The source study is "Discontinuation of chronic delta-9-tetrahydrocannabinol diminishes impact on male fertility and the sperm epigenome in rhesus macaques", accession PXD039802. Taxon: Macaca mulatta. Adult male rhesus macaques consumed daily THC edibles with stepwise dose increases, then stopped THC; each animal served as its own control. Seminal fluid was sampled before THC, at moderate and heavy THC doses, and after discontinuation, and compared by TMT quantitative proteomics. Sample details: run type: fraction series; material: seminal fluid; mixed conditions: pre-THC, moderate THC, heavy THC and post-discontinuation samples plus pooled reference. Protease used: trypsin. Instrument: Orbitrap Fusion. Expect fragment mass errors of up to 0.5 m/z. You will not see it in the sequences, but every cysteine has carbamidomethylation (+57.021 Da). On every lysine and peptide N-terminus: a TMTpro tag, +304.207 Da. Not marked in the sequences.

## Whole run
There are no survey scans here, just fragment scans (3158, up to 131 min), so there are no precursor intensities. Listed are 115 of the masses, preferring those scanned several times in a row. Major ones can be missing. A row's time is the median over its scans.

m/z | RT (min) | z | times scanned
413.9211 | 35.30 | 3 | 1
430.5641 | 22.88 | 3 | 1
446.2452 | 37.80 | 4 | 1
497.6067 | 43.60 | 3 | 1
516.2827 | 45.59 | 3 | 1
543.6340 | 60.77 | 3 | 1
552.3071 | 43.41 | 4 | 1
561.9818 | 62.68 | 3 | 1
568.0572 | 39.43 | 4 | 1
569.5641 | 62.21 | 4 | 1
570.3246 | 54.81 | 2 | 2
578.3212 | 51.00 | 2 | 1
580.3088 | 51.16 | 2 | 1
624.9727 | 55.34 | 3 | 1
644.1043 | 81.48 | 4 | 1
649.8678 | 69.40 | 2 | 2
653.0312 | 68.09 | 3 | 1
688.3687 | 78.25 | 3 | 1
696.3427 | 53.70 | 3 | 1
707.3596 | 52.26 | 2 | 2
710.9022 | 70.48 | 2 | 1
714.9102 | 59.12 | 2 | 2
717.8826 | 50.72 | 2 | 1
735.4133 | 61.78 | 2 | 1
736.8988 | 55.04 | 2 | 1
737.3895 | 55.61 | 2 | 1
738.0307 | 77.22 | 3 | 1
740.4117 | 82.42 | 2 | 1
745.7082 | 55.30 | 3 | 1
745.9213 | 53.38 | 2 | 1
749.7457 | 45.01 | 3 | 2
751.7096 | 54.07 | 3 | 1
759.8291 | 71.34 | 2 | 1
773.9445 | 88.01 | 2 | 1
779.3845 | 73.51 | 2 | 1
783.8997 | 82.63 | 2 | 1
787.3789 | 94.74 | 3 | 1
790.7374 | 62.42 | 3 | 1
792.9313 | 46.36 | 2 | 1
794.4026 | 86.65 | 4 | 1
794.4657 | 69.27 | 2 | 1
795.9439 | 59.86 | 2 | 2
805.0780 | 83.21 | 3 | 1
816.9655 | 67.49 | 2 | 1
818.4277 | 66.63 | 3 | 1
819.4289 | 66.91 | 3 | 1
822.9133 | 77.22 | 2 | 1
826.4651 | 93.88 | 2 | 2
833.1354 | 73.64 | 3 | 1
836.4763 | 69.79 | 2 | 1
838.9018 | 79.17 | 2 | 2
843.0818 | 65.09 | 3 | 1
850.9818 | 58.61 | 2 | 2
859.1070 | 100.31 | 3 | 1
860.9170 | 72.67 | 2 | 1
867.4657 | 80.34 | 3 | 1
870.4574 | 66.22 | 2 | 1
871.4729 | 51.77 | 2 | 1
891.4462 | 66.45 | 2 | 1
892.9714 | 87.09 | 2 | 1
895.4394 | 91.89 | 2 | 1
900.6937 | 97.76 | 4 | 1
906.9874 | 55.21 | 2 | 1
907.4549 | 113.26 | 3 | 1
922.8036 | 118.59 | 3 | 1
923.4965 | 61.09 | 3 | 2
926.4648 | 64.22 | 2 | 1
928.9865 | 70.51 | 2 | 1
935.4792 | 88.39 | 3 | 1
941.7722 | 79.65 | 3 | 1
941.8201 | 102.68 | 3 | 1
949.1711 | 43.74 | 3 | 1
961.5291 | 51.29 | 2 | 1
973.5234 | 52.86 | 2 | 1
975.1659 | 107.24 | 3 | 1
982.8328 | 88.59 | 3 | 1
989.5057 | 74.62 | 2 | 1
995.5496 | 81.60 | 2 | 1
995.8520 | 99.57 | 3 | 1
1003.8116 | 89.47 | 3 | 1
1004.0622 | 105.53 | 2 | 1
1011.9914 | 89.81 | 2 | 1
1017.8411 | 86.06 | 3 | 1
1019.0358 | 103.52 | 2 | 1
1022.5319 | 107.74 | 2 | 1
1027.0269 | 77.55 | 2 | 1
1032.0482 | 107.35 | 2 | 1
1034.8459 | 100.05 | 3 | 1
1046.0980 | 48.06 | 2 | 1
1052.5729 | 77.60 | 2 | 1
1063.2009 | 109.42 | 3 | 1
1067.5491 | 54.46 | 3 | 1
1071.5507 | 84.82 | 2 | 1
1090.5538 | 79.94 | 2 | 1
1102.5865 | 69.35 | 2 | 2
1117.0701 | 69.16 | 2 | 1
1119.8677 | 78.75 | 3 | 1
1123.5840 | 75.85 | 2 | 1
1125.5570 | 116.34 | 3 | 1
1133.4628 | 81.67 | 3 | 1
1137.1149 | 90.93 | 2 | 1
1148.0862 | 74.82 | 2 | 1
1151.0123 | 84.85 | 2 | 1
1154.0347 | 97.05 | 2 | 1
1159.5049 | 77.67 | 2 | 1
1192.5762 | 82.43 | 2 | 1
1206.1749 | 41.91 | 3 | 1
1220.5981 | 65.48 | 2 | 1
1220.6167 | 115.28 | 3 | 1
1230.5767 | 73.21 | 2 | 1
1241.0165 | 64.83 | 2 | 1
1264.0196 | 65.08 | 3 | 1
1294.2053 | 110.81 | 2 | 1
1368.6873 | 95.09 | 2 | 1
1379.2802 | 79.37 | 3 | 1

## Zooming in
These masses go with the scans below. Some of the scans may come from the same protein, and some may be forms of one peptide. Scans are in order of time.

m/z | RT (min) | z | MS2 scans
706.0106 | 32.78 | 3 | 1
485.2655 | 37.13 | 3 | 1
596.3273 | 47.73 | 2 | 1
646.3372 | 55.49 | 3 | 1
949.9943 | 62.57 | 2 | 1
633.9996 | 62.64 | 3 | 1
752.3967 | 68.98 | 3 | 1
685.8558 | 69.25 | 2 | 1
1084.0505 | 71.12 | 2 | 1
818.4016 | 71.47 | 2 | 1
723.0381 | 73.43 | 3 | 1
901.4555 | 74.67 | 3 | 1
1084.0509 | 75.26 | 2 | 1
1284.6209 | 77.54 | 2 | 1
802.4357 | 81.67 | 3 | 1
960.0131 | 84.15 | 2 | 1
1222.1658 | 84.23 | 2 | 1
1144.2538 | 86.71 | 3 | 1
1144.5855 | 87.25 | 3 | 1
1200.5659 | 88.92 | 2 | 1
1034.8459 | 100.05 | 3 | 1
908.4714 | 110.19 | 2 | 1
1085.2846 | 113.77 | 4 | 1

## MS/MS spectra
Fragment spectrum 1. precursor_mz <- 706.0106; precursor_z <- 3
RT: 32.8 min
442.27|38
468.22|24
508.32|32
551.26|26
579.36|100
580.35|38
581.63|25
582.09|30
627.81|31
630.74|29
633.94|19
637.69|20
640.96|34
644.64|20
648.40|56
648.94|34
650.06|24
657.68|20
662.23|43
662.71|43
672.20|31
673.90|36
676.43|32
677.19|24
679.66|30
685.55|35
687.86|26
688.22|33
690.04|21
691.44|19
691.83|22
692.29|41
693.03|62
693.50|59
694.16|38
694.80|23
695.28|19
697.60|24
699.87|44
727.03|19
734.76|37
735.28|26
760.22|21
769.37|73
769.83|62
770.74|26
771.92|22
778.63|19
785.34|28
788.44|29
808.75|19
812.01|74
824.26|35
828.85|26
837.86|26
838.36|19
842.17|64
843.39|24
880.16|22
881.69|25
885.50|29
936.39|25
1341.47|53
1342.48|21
Suggested sequence: HHPVCSGTCQPTQFR
Confidence in the match: 99%
Could also be: none
From: Kunitz-type protease inhibitor 1 (SPINT1, A0A5F8AJH6)
Interpreted peaks: 579.36 -> b2, 769.37 -> y13++, 648.40 -> y5, 1341.47 -> y11, 442.27 -> b1, 580.35 -> b2 isotope, 734.76 -> b10++, 676.43 -> b3, 551.26 -> y4, 837.86 -> y14++, 828.85 -> y14-H2O++, 936.39 -> y7, 468.22 -> b5++, 1342.48 -> y11 isotope

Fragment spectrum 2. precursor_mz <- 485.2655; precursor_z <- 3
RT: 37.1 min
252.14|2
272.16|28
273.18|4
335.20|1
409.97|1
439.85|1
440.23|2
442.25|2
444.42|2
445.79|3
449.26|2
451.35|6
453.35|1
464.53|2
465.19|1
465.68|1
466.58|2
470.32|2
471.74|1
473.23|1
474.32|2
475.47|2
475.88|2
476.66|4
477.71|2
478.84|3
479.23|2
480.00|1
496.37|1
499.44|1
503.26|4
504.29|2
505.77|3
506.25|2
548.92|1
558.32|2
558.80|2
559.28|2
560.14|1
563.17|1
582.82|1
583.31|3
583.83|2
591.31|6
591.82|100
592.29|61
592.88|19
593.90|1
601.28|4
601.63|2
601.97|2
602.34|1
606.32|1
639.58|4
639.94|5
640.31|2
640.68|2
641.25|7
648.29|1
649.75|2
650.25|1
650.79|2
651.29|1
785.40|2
Suggested sequence: HNLGGNLGDPR
Confidence in the match: 80%
Could also be: other, probability 20%
From: Epithelial discoidin domain-containing receptor 1 (DDR1, F7BW77), if the peptide is right
Interpreted peaks: 591.82 -> b9++, 272.16 -> y2, 505.77 -> b7++, 640.31 -> b10++

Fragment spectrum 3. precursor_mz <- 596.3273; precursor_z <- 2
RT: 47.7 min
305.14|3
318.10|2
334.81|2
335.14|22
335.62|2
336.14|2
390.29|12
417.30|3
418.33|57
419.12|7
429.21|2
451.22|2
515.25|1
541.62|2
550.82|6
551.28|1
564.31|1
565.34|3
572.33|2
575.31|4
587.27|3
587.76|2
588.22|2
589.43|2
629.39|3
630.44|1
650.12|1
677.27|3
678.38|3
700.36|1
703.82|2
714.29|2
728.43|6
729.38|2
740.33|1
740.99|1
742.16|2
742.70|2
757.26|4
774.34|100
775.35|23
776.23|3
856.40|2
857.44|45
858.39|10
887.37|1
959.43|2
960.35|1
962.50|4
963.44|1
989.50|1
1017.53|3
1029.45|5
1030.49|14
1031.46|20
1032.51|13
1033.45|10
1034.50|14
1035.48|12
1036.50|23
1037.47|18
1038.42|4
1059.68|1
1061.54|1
Suggested sequence: LPGGVECR
Confidence in the match: 99%
Could also be: none
From: Epithelial discoidin domain-containing receptor 1 (DDR1, F7BW77)
Interpreted peaks: 774.34 -> y7, 418.33 -> b1, 857.44 -> b6, 775.35 -> y7 isotope, 335.14 -> y2, 390.29 -> a1, 858.39 -> b6 isotope, 728.43 -> b5, 757.26 -> y7-NH3, 629.39 -> b4, 587.27 -> p-H2O++, 677.27 -> y6, 1017.53 -> b7, 729.38 -> b5 isotope, 318.10 -> y2-NH3, 572.33 -> b3, 630.44 -> b4 isotope

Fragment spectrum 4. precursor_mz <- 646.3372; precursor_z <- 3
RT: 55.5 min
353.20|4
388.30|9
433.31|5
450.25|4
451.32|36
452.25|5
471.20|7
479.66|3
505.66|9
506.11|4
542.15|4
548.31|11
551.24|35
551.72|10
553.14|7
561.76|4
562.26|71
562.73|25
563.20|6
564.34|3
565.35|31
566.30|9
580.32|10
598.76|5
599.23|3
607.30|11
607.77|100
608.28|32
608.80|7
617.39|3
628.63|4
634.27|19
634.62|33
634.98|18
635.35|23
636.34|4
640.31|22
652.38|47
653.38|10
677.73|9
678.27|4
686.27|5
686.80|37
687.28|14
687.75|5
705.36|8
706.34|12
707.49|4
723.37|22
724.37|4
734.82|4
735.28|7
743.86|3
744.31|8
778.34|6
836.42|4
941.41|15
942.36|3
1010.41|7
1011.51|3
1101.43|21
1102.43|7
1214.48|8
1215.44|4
Suggested sequence: QTEDYCLASNK
Confidence in the match: 99%
Could also be: none
From: Kunitz-type protease inhibitor 1 (SPINT1, A0A5F8AJH6)
Interpreted peaks: 607.77 -> b7++, 652.38 -> y3, 686.80 -> b9++, 451.32 -> y1, 551.24 -> b6++, 634.62 -> b8-H2O++, 565.35 -> y2, 635.35 -> a3 or y3-NH3, 640.31 -> p-H2O+++, 723.37 -> y4, 1101.43 -> b6, 941.41 -> b5, 706.34 -> y4-NH3, 548.31 -> y2-NH3, 580.32 -> y7++, 653.38 -> y3 isotope, 566.30 -> y2 isotope, 677.73 -> b9-H2O++, 705.36 -> y4-H2O, 1214.48 -> b7, 1102.43 -> b6 isotope, 471.20 -> b5++, 778.34 -> b4, 452.25 -> y1 isotope, 598.76 -> b7-H2O++, 707.49 -> y4-NH3 isotope, 734.82 -> b10-H2O++, 836.42 -> y5, 1215.44 -> b7 isotope, 724.37 -> y4 isotope, 942.36 -> b5 isotope

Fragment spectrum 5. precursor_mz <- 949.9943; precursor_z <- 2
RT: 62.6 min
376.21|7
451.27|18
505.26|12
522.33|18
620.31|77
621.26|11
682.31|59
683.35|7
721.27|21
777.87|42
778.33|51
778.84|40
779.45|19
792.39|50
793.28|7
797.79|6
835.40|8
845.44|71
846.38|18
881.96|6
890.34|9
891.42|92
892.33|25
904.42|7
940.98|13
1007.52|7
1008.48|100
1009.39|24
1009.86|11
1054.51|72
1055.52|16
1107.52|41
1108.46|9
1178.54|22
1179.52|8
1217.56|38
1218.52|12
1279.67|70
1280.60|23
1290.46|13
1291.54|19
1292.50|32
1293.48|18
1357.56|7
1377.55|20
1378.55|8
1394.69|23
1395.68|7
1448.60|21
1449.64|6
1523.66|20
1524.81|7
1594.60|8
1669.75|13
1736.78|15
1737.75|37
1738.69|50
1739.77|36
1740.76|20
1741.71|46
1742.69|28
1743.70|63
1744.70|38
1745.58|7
Suggested sequence: AEDTAVYYCAK
Confidence in the match: 99%
Could also be: none
From: Ig-like domain-containing protein (EGK_21453, G8F172)
Interpreted peaks: 1008.48 -> y5, 891.42 -> b6, 620.31 -> b3, 1054.51 -> b7, 845.44 -> y4, 1279.67 -> y8, 682.31 -> y3, 792.39 -> b5, 1107.52 -> y6, 1217.56 -> b8, 892.33 -> b6 isotope, 1009.39 -> y5 isotope, 1280.60 -> y8 isotope, 1394.69 -> y9, 1178.54 -> y7, 721.27 -> b4, 1448.60 -> b10, 1377.55 -> b9, 1523.66 -> y10, 522.33 -> y2, 846.38 -> y4 isotope, 451.27 -> y1, 1055.52 -> b7 isotope, 940.98 -> p-H2O++, 1218.52 -> b8 isotope, 505.26 -> b2, 621.26 -> b3 isotope, 1108.46 -> y6 isotope, 1378.55 -> b9 isotope, 1179.52 -> y7 isotope, 793.28 -> b5 isotope, 376.21 -> b1, 1524.81 -> y10 isotope, 683.35 -> y3 isotope, 1395.68 -> y9 isotope, 1449.64 -> b10 isotope

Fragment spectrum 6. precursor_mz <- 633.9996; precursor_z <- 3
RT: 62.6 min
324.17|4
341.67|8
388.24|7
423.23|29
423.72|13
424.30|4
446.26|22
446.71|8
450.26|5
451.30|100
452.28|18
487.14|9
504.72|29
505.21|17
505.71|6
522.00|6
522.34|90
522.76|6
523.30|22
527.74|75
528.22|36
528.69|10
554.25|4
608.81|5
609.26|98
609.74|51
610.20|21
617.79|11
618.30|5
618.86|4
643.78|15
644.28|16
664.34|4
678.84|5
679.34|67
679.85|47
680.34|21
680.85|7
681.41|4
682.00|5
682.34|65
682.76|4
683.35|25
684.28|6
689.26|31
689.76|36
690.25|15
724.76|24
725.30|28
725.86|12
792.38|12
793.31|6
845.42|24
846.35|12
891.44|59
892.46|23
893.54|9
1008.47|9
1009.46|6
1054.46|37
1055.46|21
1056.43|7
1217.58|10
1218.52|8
Suggested sequence: AEDTAVYYCAK selected as M+1
Confidence in the match: 99%
Could also be: none
From: Ig-like domain-containing protein (EGK_21453, G8F172)
Interpreted peaks: 451.30 -> y1, 609.26 -> b8++, 522.34 -> y2, 527.74 -> b7++, 682.34 -> y3, 891.44 -> b6, 1054.46 -> b7, 689.76 -> b9++, 423.23 -> y4++, 504.72 -> y5++, 725.30 -> b10++, 845.42 -> y4, 892.46 -> b6 isotope, 446.26 -> b6++, 1055.46 -> b7 isotope, 452.28 -> y1 isotope, 792.38 -> b5, 846.35 -> y4 isotope, 1217.58 -> b8, 1008.47 -> y5, 341.67 -> y3++, 1218.52 -> b8 isotope, 793.31 -> b5 isotope, 1009.46 -> y5 isotope, 554.25 -> y6++, 664.34 -> y3-H2O

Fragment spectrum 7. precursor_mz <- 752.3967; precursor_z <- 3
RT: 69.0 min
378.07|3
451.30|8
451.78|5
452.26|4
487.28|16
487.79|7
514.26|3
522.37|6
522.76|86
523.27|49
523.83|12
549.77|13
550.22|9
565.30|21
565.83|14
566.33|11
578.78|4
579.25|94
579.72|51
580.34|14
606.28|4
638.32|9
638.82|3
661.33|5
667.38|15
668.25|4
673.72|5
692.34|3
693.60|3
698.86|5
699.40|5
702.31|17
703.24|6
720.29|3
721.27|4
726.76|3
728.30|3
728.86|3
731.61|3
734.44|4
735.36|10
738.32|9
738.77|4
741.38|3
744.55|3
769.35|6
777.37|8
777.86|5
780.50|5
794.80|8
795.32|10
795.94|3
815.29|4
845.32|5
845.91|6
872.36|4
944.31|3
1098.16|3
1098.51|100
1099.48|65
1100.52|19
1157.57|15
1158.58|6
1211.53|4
Suggested sequence: QAHNFAAIPEGIPVDSER
Confidence in the match: 90%
Could also be: none
From: LRRCT domain-containing protein (EGK_07993, G7NHT1)
Interpreted peaks: 1098.51 -> y10, 579.25 -> b8++, 522.76 -> b7++, 1099.48 -> y10 isotope, 702.31 -> y6, 487.28 -> b2-NH3 or b6++, 1157.57 -> b8, 549.77 -> y10++, 738.32 -> b4-NH3, 777.37 -> b12++, 1158.58 -> b8 isotope, 703.24 -> y6 isotope, 872.36 -> y8, 1211.53 -> y11, 606.28 -> y11++, 815.29 -> y7, 692.34 -> b10++

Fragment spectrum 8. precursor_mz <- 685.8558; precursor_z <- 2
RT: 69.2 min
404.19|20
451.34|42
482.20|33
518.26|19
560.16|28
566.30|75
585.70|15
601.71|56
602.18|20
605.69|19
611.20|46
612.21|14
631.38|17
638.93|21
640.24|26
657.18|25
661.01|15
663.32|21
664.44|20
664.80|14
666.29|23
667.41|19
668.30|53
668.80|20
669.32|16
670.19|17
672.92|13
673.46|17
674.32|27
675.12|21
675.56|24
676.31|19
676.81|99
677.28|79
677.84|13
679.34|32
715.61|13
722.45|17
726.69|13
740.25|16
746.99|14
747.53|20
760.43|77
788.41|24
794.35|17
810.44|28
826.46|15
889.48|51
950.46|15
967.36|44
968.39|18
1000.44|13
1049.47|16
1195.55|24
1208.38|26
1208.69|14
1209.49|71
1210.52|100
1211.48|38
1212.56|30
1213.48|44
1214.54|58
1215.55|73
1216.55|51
Suggested sequence: VNLEECFR
Confidence in the match: 99%
Could also be: none
From: Desmocollin 3 (DSC3, F7DB50)
Interpreted peaks: 676.81 -> p-H2O++, 760.43 -> b4, 889.48 -> b5, 611.20 -> y4, 967.36 -> y7, 482.20 -> y3, 404.19 -> b1, 518.26 -> b2, 968.39 -> y7 isotope, 631.38 -> b3, 1049.47 -> b6, 740.25 -> y5, 612.21 -> y4 isotope

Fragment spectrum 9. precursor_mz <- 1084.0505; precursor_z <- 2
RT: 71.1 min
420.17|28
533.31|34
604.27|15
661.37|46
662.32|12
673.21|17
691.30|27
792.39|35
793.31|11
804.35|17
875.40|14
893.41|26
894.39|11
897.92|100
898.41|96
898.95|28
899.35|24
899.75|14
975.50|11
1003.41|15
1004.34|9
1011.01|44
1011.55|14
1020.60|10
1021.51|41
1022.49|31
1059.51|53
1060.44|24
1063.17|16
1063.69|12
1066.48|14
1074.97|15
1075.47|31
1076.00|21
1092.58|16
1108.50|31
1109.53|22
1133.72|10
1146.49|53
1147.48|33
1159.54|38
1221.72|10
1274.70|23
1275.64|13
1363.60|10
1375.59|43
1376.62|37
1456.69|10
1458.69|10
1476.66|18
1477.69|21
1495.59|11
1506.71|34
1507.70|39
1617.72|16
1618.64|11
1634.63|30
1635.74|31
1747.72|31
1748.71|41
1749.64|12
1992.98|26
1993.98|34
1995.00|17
Suggested sequence: DIQMTQSPSALSASVGDR
Confidence in the match: 99%
Could also be: none
From: Ig-like domain-containing protein (A0A5F7ZL98)
Interpreted peaks: 1059.51 -> y11, 1146.49 -> y12, 661.37 -> b3, 1375.59 -> y14, 1748.71 -> y17 isotope, 1021.51 -> b6, 1507.70 -> y15 isotope, 1376.62 -> y14 isotope, 792.39 -> b4, 1506.71 -> y15, 533.31 -> b2 or y5, 1993.98 -> b17 isotope, 1147.48 -> y12 isotope, 1635.74 -> y16 isotope, 1108.50 -> b7, 1747.72 -> y17, 1075.47 -> p-H2O++, 1022.49 -> b6 isotope, 1634.63 -> y16, 420.17 -> b1, 691.30 -> y7, 893.41 -> b5, 1992.98 -> b17, 1060.44 -> y11 isotope, 1274.70 -> y13 or b9-H2O, 1109.53 -> b7 isotope, 1076.00 -> p-NH3++, 1477.69 -> b11 isotope, 1476.66 -> b11, 804.35 -> y8, 673.21 -> y7-H2O, 1617.72 -> b13-NH3 or y16-NH3, 1003.41 -> b6-H2O, 604.27 -> y6, 875.40 -> y9 or b5-H2O, 662.32 -> b3 isotope, 894.39 -> b5 isotope, 793.31 -> b4 isotope, 1363.60 -> b10, 1458.69 -> b11-H2O, 1004.34 -> b6-H2O isotope

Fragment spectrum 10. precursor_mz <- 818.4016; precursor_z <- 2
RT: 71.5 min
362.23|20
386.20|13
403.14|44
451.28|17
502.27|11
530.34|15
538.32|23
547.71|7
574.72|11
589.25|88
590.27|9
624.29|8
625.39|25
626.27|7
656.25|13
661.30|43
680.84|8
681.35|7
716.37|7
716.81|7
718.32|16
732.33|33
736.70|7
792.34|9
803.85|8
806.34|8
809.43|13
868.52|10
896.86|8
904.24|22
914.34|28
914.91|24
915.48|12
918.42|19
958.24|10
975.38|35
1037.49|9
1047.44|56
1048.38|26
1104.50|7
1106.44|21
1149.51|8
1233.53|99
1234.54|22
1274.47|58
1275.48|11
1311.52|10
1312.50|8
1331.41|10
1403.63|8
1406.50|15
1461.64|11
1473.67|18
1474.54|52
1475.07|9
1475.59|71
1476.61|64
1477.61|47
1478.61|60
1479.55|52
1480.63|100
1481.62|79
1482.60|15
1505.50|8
Suggested sequence: GPAMAWEGEPMR
Confidence in the match: 99%
Could also be: none
From: Epithelial discoidin domain-containing receptor 1 (DDR1, F7BW77)
Interpreted peaks: 1233.53 -> b9, 589.25 -> y5, 1274.47 -> y11, 1047.44 -> b7, 403.14 -> y3, 661.30 -> b4, 975.38 -> y8, 732.33 -> b5, 1048.38 -> b7 isotope, 904.24 -> y7, 1234.54 -> b9 isotope, 1106.44 -> y9, 362.23 -> b1, 918.42 -> b6, 718.32 -> y6, 530.34 -> b3, 386.20 -> y3-NH3, 809.43 -> p-H2O++, 502.27 -> a3, 1275.48 -> y11 isotope, 1461.64 -> b11, 590.27 -> y5 isotope, 1104.50 -> b8

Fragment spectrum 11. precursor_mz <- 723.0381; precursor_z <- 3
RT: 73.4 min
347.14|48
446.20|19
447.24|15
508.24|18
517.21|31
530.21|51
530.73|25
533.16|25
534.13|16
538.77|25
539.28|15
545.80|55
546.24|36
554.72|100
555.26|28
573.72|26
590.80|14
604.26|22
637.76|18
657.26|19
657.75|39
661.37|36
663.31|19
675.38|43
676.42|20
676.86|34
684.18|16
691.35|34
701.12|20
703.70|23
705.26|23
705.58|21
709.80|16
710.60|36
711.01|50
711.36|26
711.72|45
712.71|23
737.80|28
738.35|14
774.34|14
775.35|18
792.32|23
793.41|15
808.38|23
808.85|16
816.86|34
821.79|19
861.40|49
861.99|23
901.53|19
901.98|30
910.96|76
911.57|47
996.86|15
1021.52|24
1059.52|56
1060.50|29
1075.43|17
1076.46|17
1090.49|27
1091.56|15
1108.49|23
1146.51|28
Same neutral mass as scan 9, at another charge, but 2 min later. Recurring here: that scan's b3, b4, b6, b7, y6, y7, y11 and y12.
Suggested sequence: DIQMTQSPSALSASVGDR
Confidence in the match: 99%
Could also be: none
From: Ig-like domain-containing protein (A0A5F7ZL98)
Interpreted peaks: 910.96 -> b15++, 1059.52 -> y11, 530.21 -> y11++, 861.40 -> b14++, 347.14 -> y3, 661.37 -> b3, 691.35 -> y7, 901.98 -> b15-H2O++, 1060.50 -> y11 isotope, 1146.51 -> y12, 1090.49 -> b7-H2O, 573.72 -> y12++, 533.16 -> y5, 1021.52 -> b6, 1108.49 -> b7, 792.32 -> b4, 604.26 -> y6, 446.20 -> y4, 775.35 -> b4-NH3, 637.76 -> y13++ or b9-H2O++, 808.85 -> b13-H2O++ or y16-H2O++, 793.41 -> b4 isotope

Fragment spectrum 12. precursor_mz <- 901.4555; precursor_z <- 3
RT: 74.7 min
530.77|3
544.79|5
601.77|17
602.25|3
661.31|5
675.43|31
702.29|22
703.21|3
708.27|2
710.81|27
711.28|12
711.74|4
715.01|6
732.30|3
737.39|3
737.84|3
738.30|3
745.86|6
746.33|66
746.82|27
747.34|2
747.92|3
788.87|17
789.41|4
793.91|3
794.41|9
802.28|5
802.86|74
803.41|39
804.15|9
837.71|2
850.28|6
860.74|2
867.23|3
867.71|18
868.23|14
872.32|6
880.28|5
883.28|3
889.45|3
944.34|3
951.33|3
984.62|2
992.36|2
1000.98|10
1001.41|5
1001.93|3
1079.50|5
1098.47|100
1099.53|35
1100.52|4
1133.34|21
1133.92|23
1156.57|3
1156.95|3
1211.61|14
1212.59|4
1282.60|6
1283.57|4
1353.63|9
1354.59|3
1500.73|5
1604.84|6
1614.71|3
Compared with scan 7, this peptide measures about 447.18 Da heavier. The peaks in common include that scan's y6, y8, y10 and y11. Moved by the same mass, divided by the ion's charge: scan 7's b7++ to 746.33 (b11++ here), b8 to 1604.84 (b12 here), b8++ to 802.86 (b12++ here), b12++ to 1000.98 (b16++ here).
Suggested sequence: TVSCQAHNFAAIPEGIPVDSER
Confidence in the match: 99%
Could also be: none
From: LRRCT domain-containing protein (EGK_07993, G7NHT1)
Interpreted peaks: 1098.47 -> y10, 802.86 -> b12++, 746.33 -> b11++, 675.43 -> b9++, 710.81 -> b10++, 702.29 -> y6, 867.71 -> y16-H2O++ or y16-NH3++, 601.77 -> b8++, 1211.61 -> y11, 1000.98 -> b16++, 1353.63 -> y13, 872.32 -> y8, 1604.84 -> b12, 1282.60 -> y12, 1500.73 -> y14, 544.79 -> b7++, 1001.41 -> y9, 880.28 -> b5, 1283.57 -> y12 isotope, 1212.59 -> y11 isotope, 951.33 -> b6, 1156.57 -> b19++, 1354.59 -> y13 isotope, 703.21 -> y6 isotope, 1614.71 -> y15, 944.34 -> b15++

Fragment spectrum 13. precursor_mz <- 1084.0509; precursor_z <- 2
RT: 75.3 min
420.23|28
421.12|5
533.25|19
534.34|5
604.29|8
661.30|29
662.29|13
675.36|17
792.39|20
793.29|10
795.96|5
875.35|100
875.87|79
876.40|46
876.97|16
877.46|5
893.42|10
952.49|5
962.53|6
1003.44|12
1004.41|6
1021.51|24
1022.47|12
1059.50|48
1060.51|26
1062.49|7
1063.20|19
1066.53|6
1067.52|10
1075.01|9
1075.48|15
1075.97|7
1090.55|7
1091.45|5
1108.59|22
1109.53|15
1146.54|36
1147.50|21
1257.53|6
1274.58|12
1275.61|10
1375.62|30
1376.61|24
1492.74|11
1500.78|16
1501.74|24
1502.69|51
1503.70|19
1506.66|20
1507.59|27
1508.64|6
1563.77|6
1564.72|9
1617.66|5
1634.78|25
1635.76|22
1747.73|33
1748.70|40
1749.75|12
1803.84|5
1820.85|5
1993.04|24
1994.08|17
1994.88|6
The same precursor as scan 9, but 4 min later. The peaks in common include scan 9's b7, b17, y6, y11, y12, y14, y15 and y17.
Suggested sequence: DIQMTQSPSALSASVGDR
Confidence in the match: 99%
Could also be: none
From: Ig-like domain-containing protein (A0A5F7ZL98)
Interpreted peaks: 875.35 -> y9, 1059.50 -> y11, 1748.70 -> y17 isotope, 1146.54 -> y12, 1747.73 -> y17, 1375.62 -> y14, 661.30 -> b3, 420.23 -> b1, 1060.51 -> y11 isotope, 1634.78 -> y16 or b13, 1376.61 -> y14 isotope, 1021.51 -> b6, 1993.04 -> b17, 1108.59 -> b7, 1147.50 -> y12 isotope, 792.39 -> b4, 1506.66 -> y15, 533.25 -> y5 or b2, 1994.08 -> b17 isotope, 1109.53 -> b7 isotope, 662.29 -> b3 isotope, 1022.47 -> b6 isotope, 1003.44 -> b6-H2O, 1274.58 -> y13, 893.42 -> b5, 793.29 -> b4 isotope, 1075.01 -> p-H2O++, 604.29 -> y6, 1090.55 -> b7-H2O, 1257.53 -> y13-NH3, 962.53 -> y10, 1563.77 -> b12, 1820.85 -> b15, 1803.84 -> b15-NH3, 421.12 -> b1 isotope

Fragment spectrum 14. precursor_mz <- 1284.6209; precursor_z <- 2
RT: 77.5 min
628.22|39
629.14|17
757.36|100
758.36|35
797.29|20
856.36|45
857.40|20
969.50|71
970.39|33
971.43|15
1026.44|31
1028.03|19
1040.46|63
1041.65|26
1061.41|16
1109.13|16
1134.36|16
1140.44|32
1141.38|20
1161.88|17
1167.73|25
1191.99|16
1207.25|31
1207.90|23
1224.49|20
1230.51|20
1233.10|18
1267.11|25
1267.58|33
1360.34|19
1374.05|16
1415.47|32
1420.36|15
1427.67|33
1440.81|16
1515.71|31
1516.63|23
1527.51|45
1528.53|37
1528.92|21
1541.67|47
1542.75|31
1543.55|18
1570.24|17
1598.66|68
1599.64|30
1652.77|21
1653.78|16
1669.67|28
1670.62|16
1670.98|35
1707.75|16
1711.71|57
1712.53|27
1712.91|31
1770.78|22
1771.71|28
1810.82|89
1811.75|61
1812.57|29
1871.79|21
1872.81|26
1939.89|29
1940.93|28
Suggested sequence: ACCTTQNCNLALVELQPDR selected as M+1
Confidence in the match: 98%
Could also be: none
From: Kunitz-type protease inhibitor 1 (SPINT1, A0A5F8AJH6)
Interpreted peaks: 757.36 -> y6, 1810.82 -> b13, 969.50 -> y8, 1598.66 -> b11, 1040.46 -> y9, 1811.75 -> b13 isotope, 1711.71 -> b12, 1541.67 -> y13, 856.36 -> y7, 1527.51 -> b10, 628.22 -> y5, 1528.53 -> b10 isotope, 758.36 -> y6 isotope, 970.39 -> y8 isotope, 1267.58 -> y11, 1427.67 -> y12, 1140.44 -> b7, 1542.75 -> y13 isotope, 1026.44 -> b6, 1599.64 -> b11 isotope, 1939.89 -> b14, 1771.71 -> y15 isotope, 1940.93 -> b14 isotope, 1669.67 -> y14, 1712.53 -> b12 isotope, 1872.81 -> y16 isotope, 1041.65 -> y9 isotope, 1770.78 -> y15, 1871.79 -> y16, 1652.77 -> y14-NH3, 797.29 -> b4, 857.40 -> y7 isotope, 1141.38 -> b7 isotope, 629.14 -> y5 isotope, 1653.78 -> y14-NH3 isotope, 1670.62 -> y14 isotope

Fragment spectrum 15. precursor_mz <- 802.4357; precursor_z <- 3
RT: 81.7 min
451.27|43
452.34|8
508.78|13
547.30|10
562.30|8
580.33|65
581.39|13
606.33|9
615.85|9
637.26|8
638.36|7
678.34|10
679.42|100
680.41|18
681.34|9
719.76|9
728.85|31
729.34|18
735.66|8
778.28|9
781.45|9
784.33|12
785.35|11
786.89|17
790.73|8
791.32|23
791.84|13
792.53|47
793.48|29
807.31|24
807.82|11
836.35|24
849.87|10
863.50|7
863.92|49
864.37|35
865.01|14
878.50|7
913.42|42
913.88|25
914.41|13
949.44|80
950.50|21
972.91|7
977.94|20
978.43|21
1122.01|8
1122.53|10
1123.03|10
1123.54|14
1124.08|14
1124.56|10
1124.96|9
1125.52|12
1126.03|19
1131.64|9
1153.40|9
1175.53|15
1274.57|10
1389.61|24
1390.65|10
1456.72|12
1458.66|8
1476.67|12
Suggested sequence: EICEIPEVDSHLVEK
Confidence in the match: 99%
Could also be: none
From: Transcobalamin-2 (TCN2, F7G1U8)
Interpreted peaks: 679.42 -> y3, 949.44 -> b5, 580.33 -> y2, 863.92 -> b12++, 792.53 -> y4, 451.27 -> y1, 913.42 -> b13++, 728.85 -> y10++, 793.48 -> y4 isotope, 1389.61 -> b9, 807.31 -> b11++, 836.35 -> b4, 950.50 -> b5 isotope, 1175.53 -> b7, 581.39 -> y2 isotope, 508.78 -> y6++, 1456.72 -> y10, 1476.67 -> b10, 1274.57 -> b8, 1390.65 -> b9 isotope, 547.30 -> b2, 849.87 -> y12++, 615.85 -> y8++, 1131.64 -> y7, 562.30 -> y2-H2O, 452.34 -> y1 isotope, 1458.66 -> b10-H2O

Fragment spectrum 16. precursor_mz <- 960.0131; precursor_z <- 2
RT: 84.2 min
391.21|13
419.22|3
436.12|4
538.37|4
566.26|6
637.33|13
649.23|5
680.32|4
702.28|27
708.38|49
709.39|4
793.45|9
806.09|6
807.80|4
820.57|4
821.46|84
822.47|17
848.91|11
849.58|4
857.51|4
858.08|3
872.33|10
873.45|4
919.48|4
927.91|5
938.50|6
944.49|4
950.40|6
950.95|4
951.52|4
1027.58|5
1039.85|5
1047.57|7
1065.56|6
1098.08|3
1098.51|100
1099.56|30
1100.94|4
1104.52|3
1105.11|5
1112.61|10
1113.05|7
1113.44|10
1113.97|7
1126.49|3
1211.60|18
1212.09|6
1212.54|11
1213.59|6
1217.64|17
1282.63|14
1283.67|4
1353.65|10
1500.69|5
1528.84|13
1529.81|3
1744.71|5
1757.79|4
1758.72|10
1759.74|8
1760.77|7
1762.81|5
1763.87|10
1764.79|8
Against scan 7, this peptide measures about 336.16 Da lighter. The peaks in common include that scan's y6, y8, y10 and y11. Moved by the same mass: scan 7's b8 to 821.46 (b5 here).
Suggested sequence: NFAAIPEGIPVDSER
Confidence in the match: 99%
Could also be: none
From: LRRCT domain-containing protein (EGK_07993, G7NHT1)
Interpreted peaks: 1098.51 -> y10, 821.46 -> b5, 708.38 -> b4, 1099.56 -> y10 isotope, 702.28 -> y6, 1211.60 -> y11, 1217.64 -> b9, 822.47 -> b5 isotope, 1282.63 -> y12, 1528.84 -> b12, 391.21 -> y3 or a1, 637.33 -> b3, 1353.65 -> y13, 872.33 -> y8, 793.45 -> a5, 1047.57 -> b7, 566.26 -> b2, 1500.69 -> y14, 709.39 -> b4 isotope, 873.45 -> y8 isotope, 950.95 -> p-H2O++, 1283.67 -> y12 isotope, 680.32 -> a4, 538.37 -> a2, 419.22 -> b1, 1529.81 -> b12 isotope, 1104.52 -> b8

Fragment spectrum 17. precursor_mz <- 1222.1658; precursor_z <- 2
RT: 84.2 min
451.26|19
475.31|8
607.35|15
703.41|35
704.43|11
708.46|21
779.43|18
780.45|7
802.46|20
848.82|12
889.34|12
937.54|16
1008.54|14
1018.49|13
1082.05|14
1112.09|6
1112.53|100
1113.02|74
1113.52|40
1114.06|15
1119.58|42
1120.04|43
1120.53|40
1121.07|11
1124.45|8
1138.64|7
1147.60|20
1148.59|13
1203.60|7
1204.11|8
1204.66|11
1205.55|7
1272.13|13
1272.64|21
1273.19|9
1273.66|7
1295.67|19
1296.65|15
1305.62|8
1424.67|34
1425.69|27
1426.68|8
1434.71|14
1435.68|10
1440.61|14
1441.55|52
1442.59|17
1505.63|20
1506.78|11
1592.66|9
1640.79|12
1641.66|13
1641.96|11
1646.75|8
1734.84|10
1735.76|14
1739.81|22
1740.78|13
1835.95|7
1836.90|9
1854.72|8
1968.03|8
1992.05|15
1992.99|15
Suggested sequence: none found

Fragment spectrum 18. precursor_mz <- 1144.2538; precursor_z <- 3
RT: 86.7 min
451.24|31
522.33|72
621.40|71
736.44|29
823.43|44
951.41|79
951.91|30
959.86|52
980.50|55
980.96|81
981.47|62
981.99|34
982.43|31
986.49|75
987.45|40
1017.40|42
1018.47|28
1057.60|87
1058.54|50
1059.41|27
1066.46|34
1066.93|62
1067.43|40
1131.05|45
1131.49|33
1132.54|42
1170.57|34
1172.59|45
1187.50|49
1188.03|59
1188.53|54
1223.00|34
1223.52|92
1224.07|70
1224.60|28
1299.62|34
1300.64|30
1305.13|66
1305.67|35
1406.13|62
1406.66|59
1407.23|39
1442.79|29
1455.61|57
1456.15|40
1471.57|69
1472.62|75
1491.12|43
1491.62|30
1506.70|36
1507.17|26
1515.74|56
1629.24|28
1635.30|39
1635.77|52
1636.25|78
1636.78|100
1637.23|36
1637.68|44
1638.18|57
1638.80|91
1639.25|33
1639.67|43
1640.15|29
Suggested sequence: DEFTNTCPSDKEVEIAYSDVAK
Confidence in the match: 99%
Could also be: none
From: Chloride intracellular channel protein (CLIC4, F6PP70)
Interpreted peaks: 1223.52 -> b16++, 1057.60 -> y7, 980.96 -> y12++, 986.49 -> y6, 1472.62 -> b10 isotope, 522.33 -> y2, 621.40 -> y3, 1471.57 -> b10, 1305.13 -> b17++, 1066.93 -> b13++, 1406.13 -> b19++, 1188.03 -> b15++, 1455.61 -> b20++, 1058.54 -> y7 isotope, 1172.59 -> b7, 1131.05 -> b14++, 823.43 -> y5, 1491.12 -> b21++, 1017.40 -> b12++, 987.45 -> y6 isotope, 1506.70 -> y21++, 1170.57 -> y8, 1299.62 -> y9, 451.24 -> y1, 1300.64 -> y9 isotope, 736.44 -> y4

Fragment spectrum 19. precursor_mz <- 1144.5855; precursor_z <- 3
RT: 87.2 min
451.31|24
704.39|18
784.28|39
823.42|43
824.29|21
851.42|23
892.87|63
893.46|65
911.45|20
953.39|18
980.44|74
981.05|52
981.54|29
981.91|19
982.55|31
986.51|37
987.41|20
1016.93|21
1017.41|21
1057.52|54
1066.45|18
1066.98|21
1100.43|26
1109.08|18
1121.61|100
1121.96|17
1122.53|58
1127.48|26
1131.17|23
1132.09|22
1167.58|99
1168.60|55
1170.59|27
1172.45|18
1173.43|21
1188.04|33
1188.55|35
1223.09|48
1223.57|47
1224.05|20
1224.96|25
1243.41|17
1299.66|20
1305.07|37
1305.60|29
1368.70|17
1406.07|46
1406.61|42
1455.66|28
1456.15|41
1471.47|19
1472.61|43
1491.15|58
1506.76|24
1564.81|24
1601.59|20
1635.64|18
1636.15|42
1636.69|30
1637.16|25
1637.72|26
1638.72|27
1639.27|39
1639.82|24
Against scan 18, this peptide measures about 1.00 Da heavier. Recurring here: that scan's b21++, y1, y5, y6, y7, y8, y9 and y21++.
Suggested sequence: DEFTN[Deamidated]TCPSDKEVEIAYSDVAK
Confidence in the match: 65%
Could also be: other, probability 35%
From: Chloride intracellular channel protein (CLIC4, F6PP70), if the peptide is right
Interpreted peaks: 980.44 -> y12++, 1491.15 -> b21++, 1057.52 -> y7, 1223.57 -> b16++, 1406.07 -> b19++, 1472.61 -> b10, 823.42 -> y5, 1456.15 -> b20++, 986.51 -> y6, 1305.07 -> b17++, 1188.55 -> b15++, 1170.59 -> y8, 1506.76 -> y21++, 451.31 -> y1, 1066.98 -> b13++, 1017.41 -> b12++, 1173.43 -> b7, 824.29 -> y5 isotope, 1299.66 -> y9, 987.41 -> y6 isotope, 953.39 -> b11++, 1368.70 -> y19++

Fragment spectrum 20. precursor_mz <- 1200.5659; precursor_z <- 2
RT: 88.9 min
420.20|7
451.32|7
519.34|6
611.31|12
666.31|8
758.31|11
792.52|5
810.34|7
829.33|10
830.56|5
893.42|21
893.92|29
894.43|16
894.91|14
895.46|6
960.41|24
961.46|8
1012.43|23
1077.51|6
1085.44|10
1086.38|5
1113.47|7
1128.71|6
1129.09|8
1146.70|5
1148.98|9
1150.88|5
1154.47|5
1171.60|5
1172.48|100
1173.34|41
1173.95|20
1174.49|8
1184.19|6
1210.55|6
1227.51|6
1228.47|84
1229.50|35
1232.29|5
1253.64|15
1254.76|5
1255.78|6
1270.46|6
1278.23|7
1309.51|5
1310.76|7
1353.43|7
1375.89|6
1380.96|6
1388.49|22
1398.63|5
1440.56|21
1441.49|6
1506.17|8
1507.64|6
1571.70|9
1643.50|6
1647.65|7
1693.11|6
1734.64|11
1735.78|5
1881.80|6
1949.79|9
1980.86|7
Suggested sequence: DVFSGSDTDPDMAFCK
Confidence in the match: 99%
Could also be: none
From: procollagen-lysine 5-dioxygenase (PLOD3, A0A5F8ANC2)
Interpreted peaks: 1172.48 -> y7, 1228.47 -> b9, 1173.34 -> y7 isotope, 1229.50 -> b9 isotope, 960.41 -> y5, 1012.43 -> b7, 1388.49 -> y9, 1440.56 -> b11, 611.31 -> y2, 1734.64 -> y13, 758.31 -> y3, 1085.44 -> a8, 829.33 -> y4, 1571.70 -> b12, 1949.79 -> b15, 666.31 -> b3, 961.46 -> y5 isotope, 420.20 -> b1, 1113.47 -> b8, 1647.65 -> y12, 451.32 -> y1, 810.34 -> b5, 1980.86 -> y15, 1441.49 -> b11 isotope, 519.34 -> b2, 1210.55 -> b9-H2O, 1881.80 -> y14, 1270.46 -> y8-NH3, 1154.47 -> y7-H2O, 1735.78 -> y13 isotope

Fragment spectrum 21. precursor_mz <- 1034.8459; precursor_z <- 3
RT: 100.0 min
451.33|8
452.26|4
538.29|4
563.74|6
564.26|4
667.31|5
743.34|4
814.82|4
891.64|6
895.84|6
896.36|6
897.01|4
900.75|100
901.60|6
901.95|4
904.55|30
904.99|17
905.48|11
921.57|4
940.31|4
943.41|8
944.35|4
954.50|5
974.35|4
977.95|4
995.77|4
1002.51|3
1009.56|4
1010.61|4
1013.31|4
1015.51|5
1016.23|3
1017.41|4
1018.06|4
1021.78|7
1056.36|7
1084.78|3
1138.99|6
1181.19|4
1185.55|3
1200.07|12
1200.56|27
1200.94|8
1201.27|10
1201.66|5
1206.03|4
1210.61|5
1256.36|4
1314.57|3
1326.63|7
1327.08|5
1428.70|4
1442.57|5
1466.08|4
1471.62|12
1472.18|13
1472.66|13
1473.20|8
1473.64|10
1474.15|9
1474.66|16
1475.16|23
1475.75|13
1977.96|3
Suggested sequence: FYQAELEELSFAEDTEECRK
Confidence in the match: 90%
Could also be: none
From: Serpin domain-containing protein (EGK_09754, G7NKV3)
Interpreted peaks: 451.33 -> y1, 943.41 -> b5, 1056.36 -> b6, 563.74 -> y6++, 896.36 -> y4, 944.35 -> b5 isotope, 743.34 -> b3, 1185.55 -> b7, 1314.57 -> b8

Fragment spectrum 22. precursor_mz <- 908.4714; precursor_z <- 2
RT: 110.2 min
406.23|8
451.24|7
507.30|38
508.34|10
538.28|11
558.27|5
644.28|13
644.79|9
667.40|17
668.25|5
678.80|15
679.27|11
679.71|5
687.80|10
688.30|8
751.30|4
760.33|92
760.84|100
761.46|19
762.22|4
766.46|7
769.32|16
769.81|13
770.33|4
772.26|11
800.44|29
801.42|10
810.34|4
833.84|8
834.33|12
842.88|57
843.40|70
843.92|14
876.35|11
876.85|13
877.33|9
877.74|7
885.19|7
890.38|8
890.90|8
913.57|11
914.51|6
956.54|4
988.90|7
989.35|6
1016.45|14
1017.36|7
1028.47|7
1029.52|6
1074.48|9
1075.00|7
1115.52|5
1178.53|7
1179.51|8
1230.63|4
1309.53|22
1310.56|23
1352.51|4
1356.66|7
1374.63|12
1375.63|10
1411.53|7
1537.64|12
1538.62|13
Suggested sequence: no confident match

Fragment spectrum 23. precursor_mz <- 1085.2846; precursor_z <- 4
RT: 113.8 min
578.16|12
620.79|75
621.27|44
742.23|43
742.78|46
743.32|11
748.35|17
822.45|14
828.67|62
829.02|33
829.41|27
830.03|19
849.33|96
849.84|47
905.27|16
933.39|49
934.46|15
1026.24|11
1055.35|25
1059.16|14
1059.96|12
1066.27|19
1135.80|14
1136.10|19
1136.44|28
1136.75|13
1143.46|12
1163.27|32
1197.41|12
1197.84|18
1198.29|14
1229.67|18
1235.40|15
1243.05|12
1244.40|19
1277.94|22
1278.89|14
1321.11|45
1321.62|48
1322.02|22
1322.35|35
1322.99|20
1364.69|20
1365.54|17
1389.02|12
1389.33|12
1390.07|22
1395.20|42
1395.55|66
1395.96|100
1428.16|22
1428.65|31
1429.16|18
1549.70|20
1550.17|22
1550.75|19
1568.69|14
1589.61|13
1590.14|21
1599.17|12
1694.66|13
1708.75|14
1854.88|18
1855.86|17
Suggested sequence: none found

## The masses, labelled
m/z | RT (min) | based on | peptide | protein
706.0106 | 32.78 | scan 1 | HHPVCSGTCQPTQFR | SPINT1
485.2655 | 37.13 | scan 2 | HNLGGNLGDPR (uncertain) | DDR1, if the peptide is right
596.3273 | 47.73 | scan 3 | LPGGVECR | DDR1
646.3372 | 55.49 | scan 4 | QTEDYCLASNK | SPINT1
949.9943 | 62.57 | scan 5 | AEDTAVYYCAK | Ig-like domain-containing protein (G8F172)
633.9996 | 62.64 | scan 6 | AEDTAVYYCAK selected as M+1 | Ig-like domain-containing protein (G8F172)
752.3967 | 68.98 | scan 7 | QAHNFAAIPEGIPVDSER | LRRCT domain-containing protein (G7NHT1)
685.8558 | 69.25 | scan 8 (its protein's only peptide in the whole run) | VNLEECFR | DSC3 (rests on one peptide)
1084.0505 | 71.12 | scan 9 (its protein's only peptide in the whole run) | DIQMTQSPSALSASVGDR | Ig-like domain-containing protein (A0A5F7ZL98) (rests on one peptide)
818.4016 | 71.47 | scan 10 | GPAMAWEGEPMR | DDR1
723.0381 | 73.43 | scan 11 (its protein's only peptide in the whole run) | DIQMTQSPSALSASVGDR | Ig-like domain-containing protein (A0A5F7ZL98) (rests on one peptide)
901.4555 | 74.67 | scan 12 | TVSCQAHNFAAIPEGIPVDSER | LRRCT domain-containing protein (G7NHT1)
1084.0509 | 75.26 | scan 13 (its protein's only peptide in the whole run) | DIQMTQSPSALSASVGDR | Ig-like domain-containing protein (A0A5F7ZL98) (rests on one peptide)
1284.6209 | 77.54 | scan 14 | ACCTTQNCNLALVELQPDR selected as M+1 | SPINT1
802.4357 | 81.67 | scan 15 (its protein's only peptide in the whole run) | EICEIPEVDSHLVEK | TCN2 (rests on one peptide)
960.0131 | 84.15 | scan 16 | NFAAIPEGIPVDSER | LRRCT domain-containing protein (G7NHT1)
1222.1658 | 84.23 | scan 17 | unlabelled | -
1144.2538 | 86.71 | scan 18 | DEFTNTCPSDKEVEIAYSDVAK | CLIC4
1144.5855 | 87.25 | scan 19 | DEFTN[Deamidated]TCPSDKEVEIAYSDVAK (uncertain) | CLIC4, if the peptide is right
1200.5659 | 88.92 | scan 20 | DVFSGSDTDPDMAFCK | PLOD3
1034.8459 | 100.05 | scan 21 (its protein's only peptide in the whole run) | FYQAELEELSFAEDTEECRK | Serpin domain-containing protein (G7NKV3) (rests on one peptide)
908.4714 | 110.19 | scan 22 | unlabelled | -
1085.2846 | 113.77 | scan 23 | unlabelled | -

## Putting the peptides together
- Scans 1, 4 and 14: 3 peptides of Kunitz-type protease inhibitor 1 (SPINT1, A0A5F8AJH6). These scans cover residues 90-108, 245-255 and 327-341 of its 667 residues.
- Scans 3 and 10: 2 peptides of Epithelial discoidin domain-containing receptor 1 (DDR1, F7BW77). These scans cover residues 323-330 and 334-345 of its 939 residues. Scan 2 may belong here too.
- Scans 7, 12 and 16: 3 peptides of LRRCT domain-containing protein (EGK_07993, G7NHT1). These scans cover residues 55-76 of its 463 residues.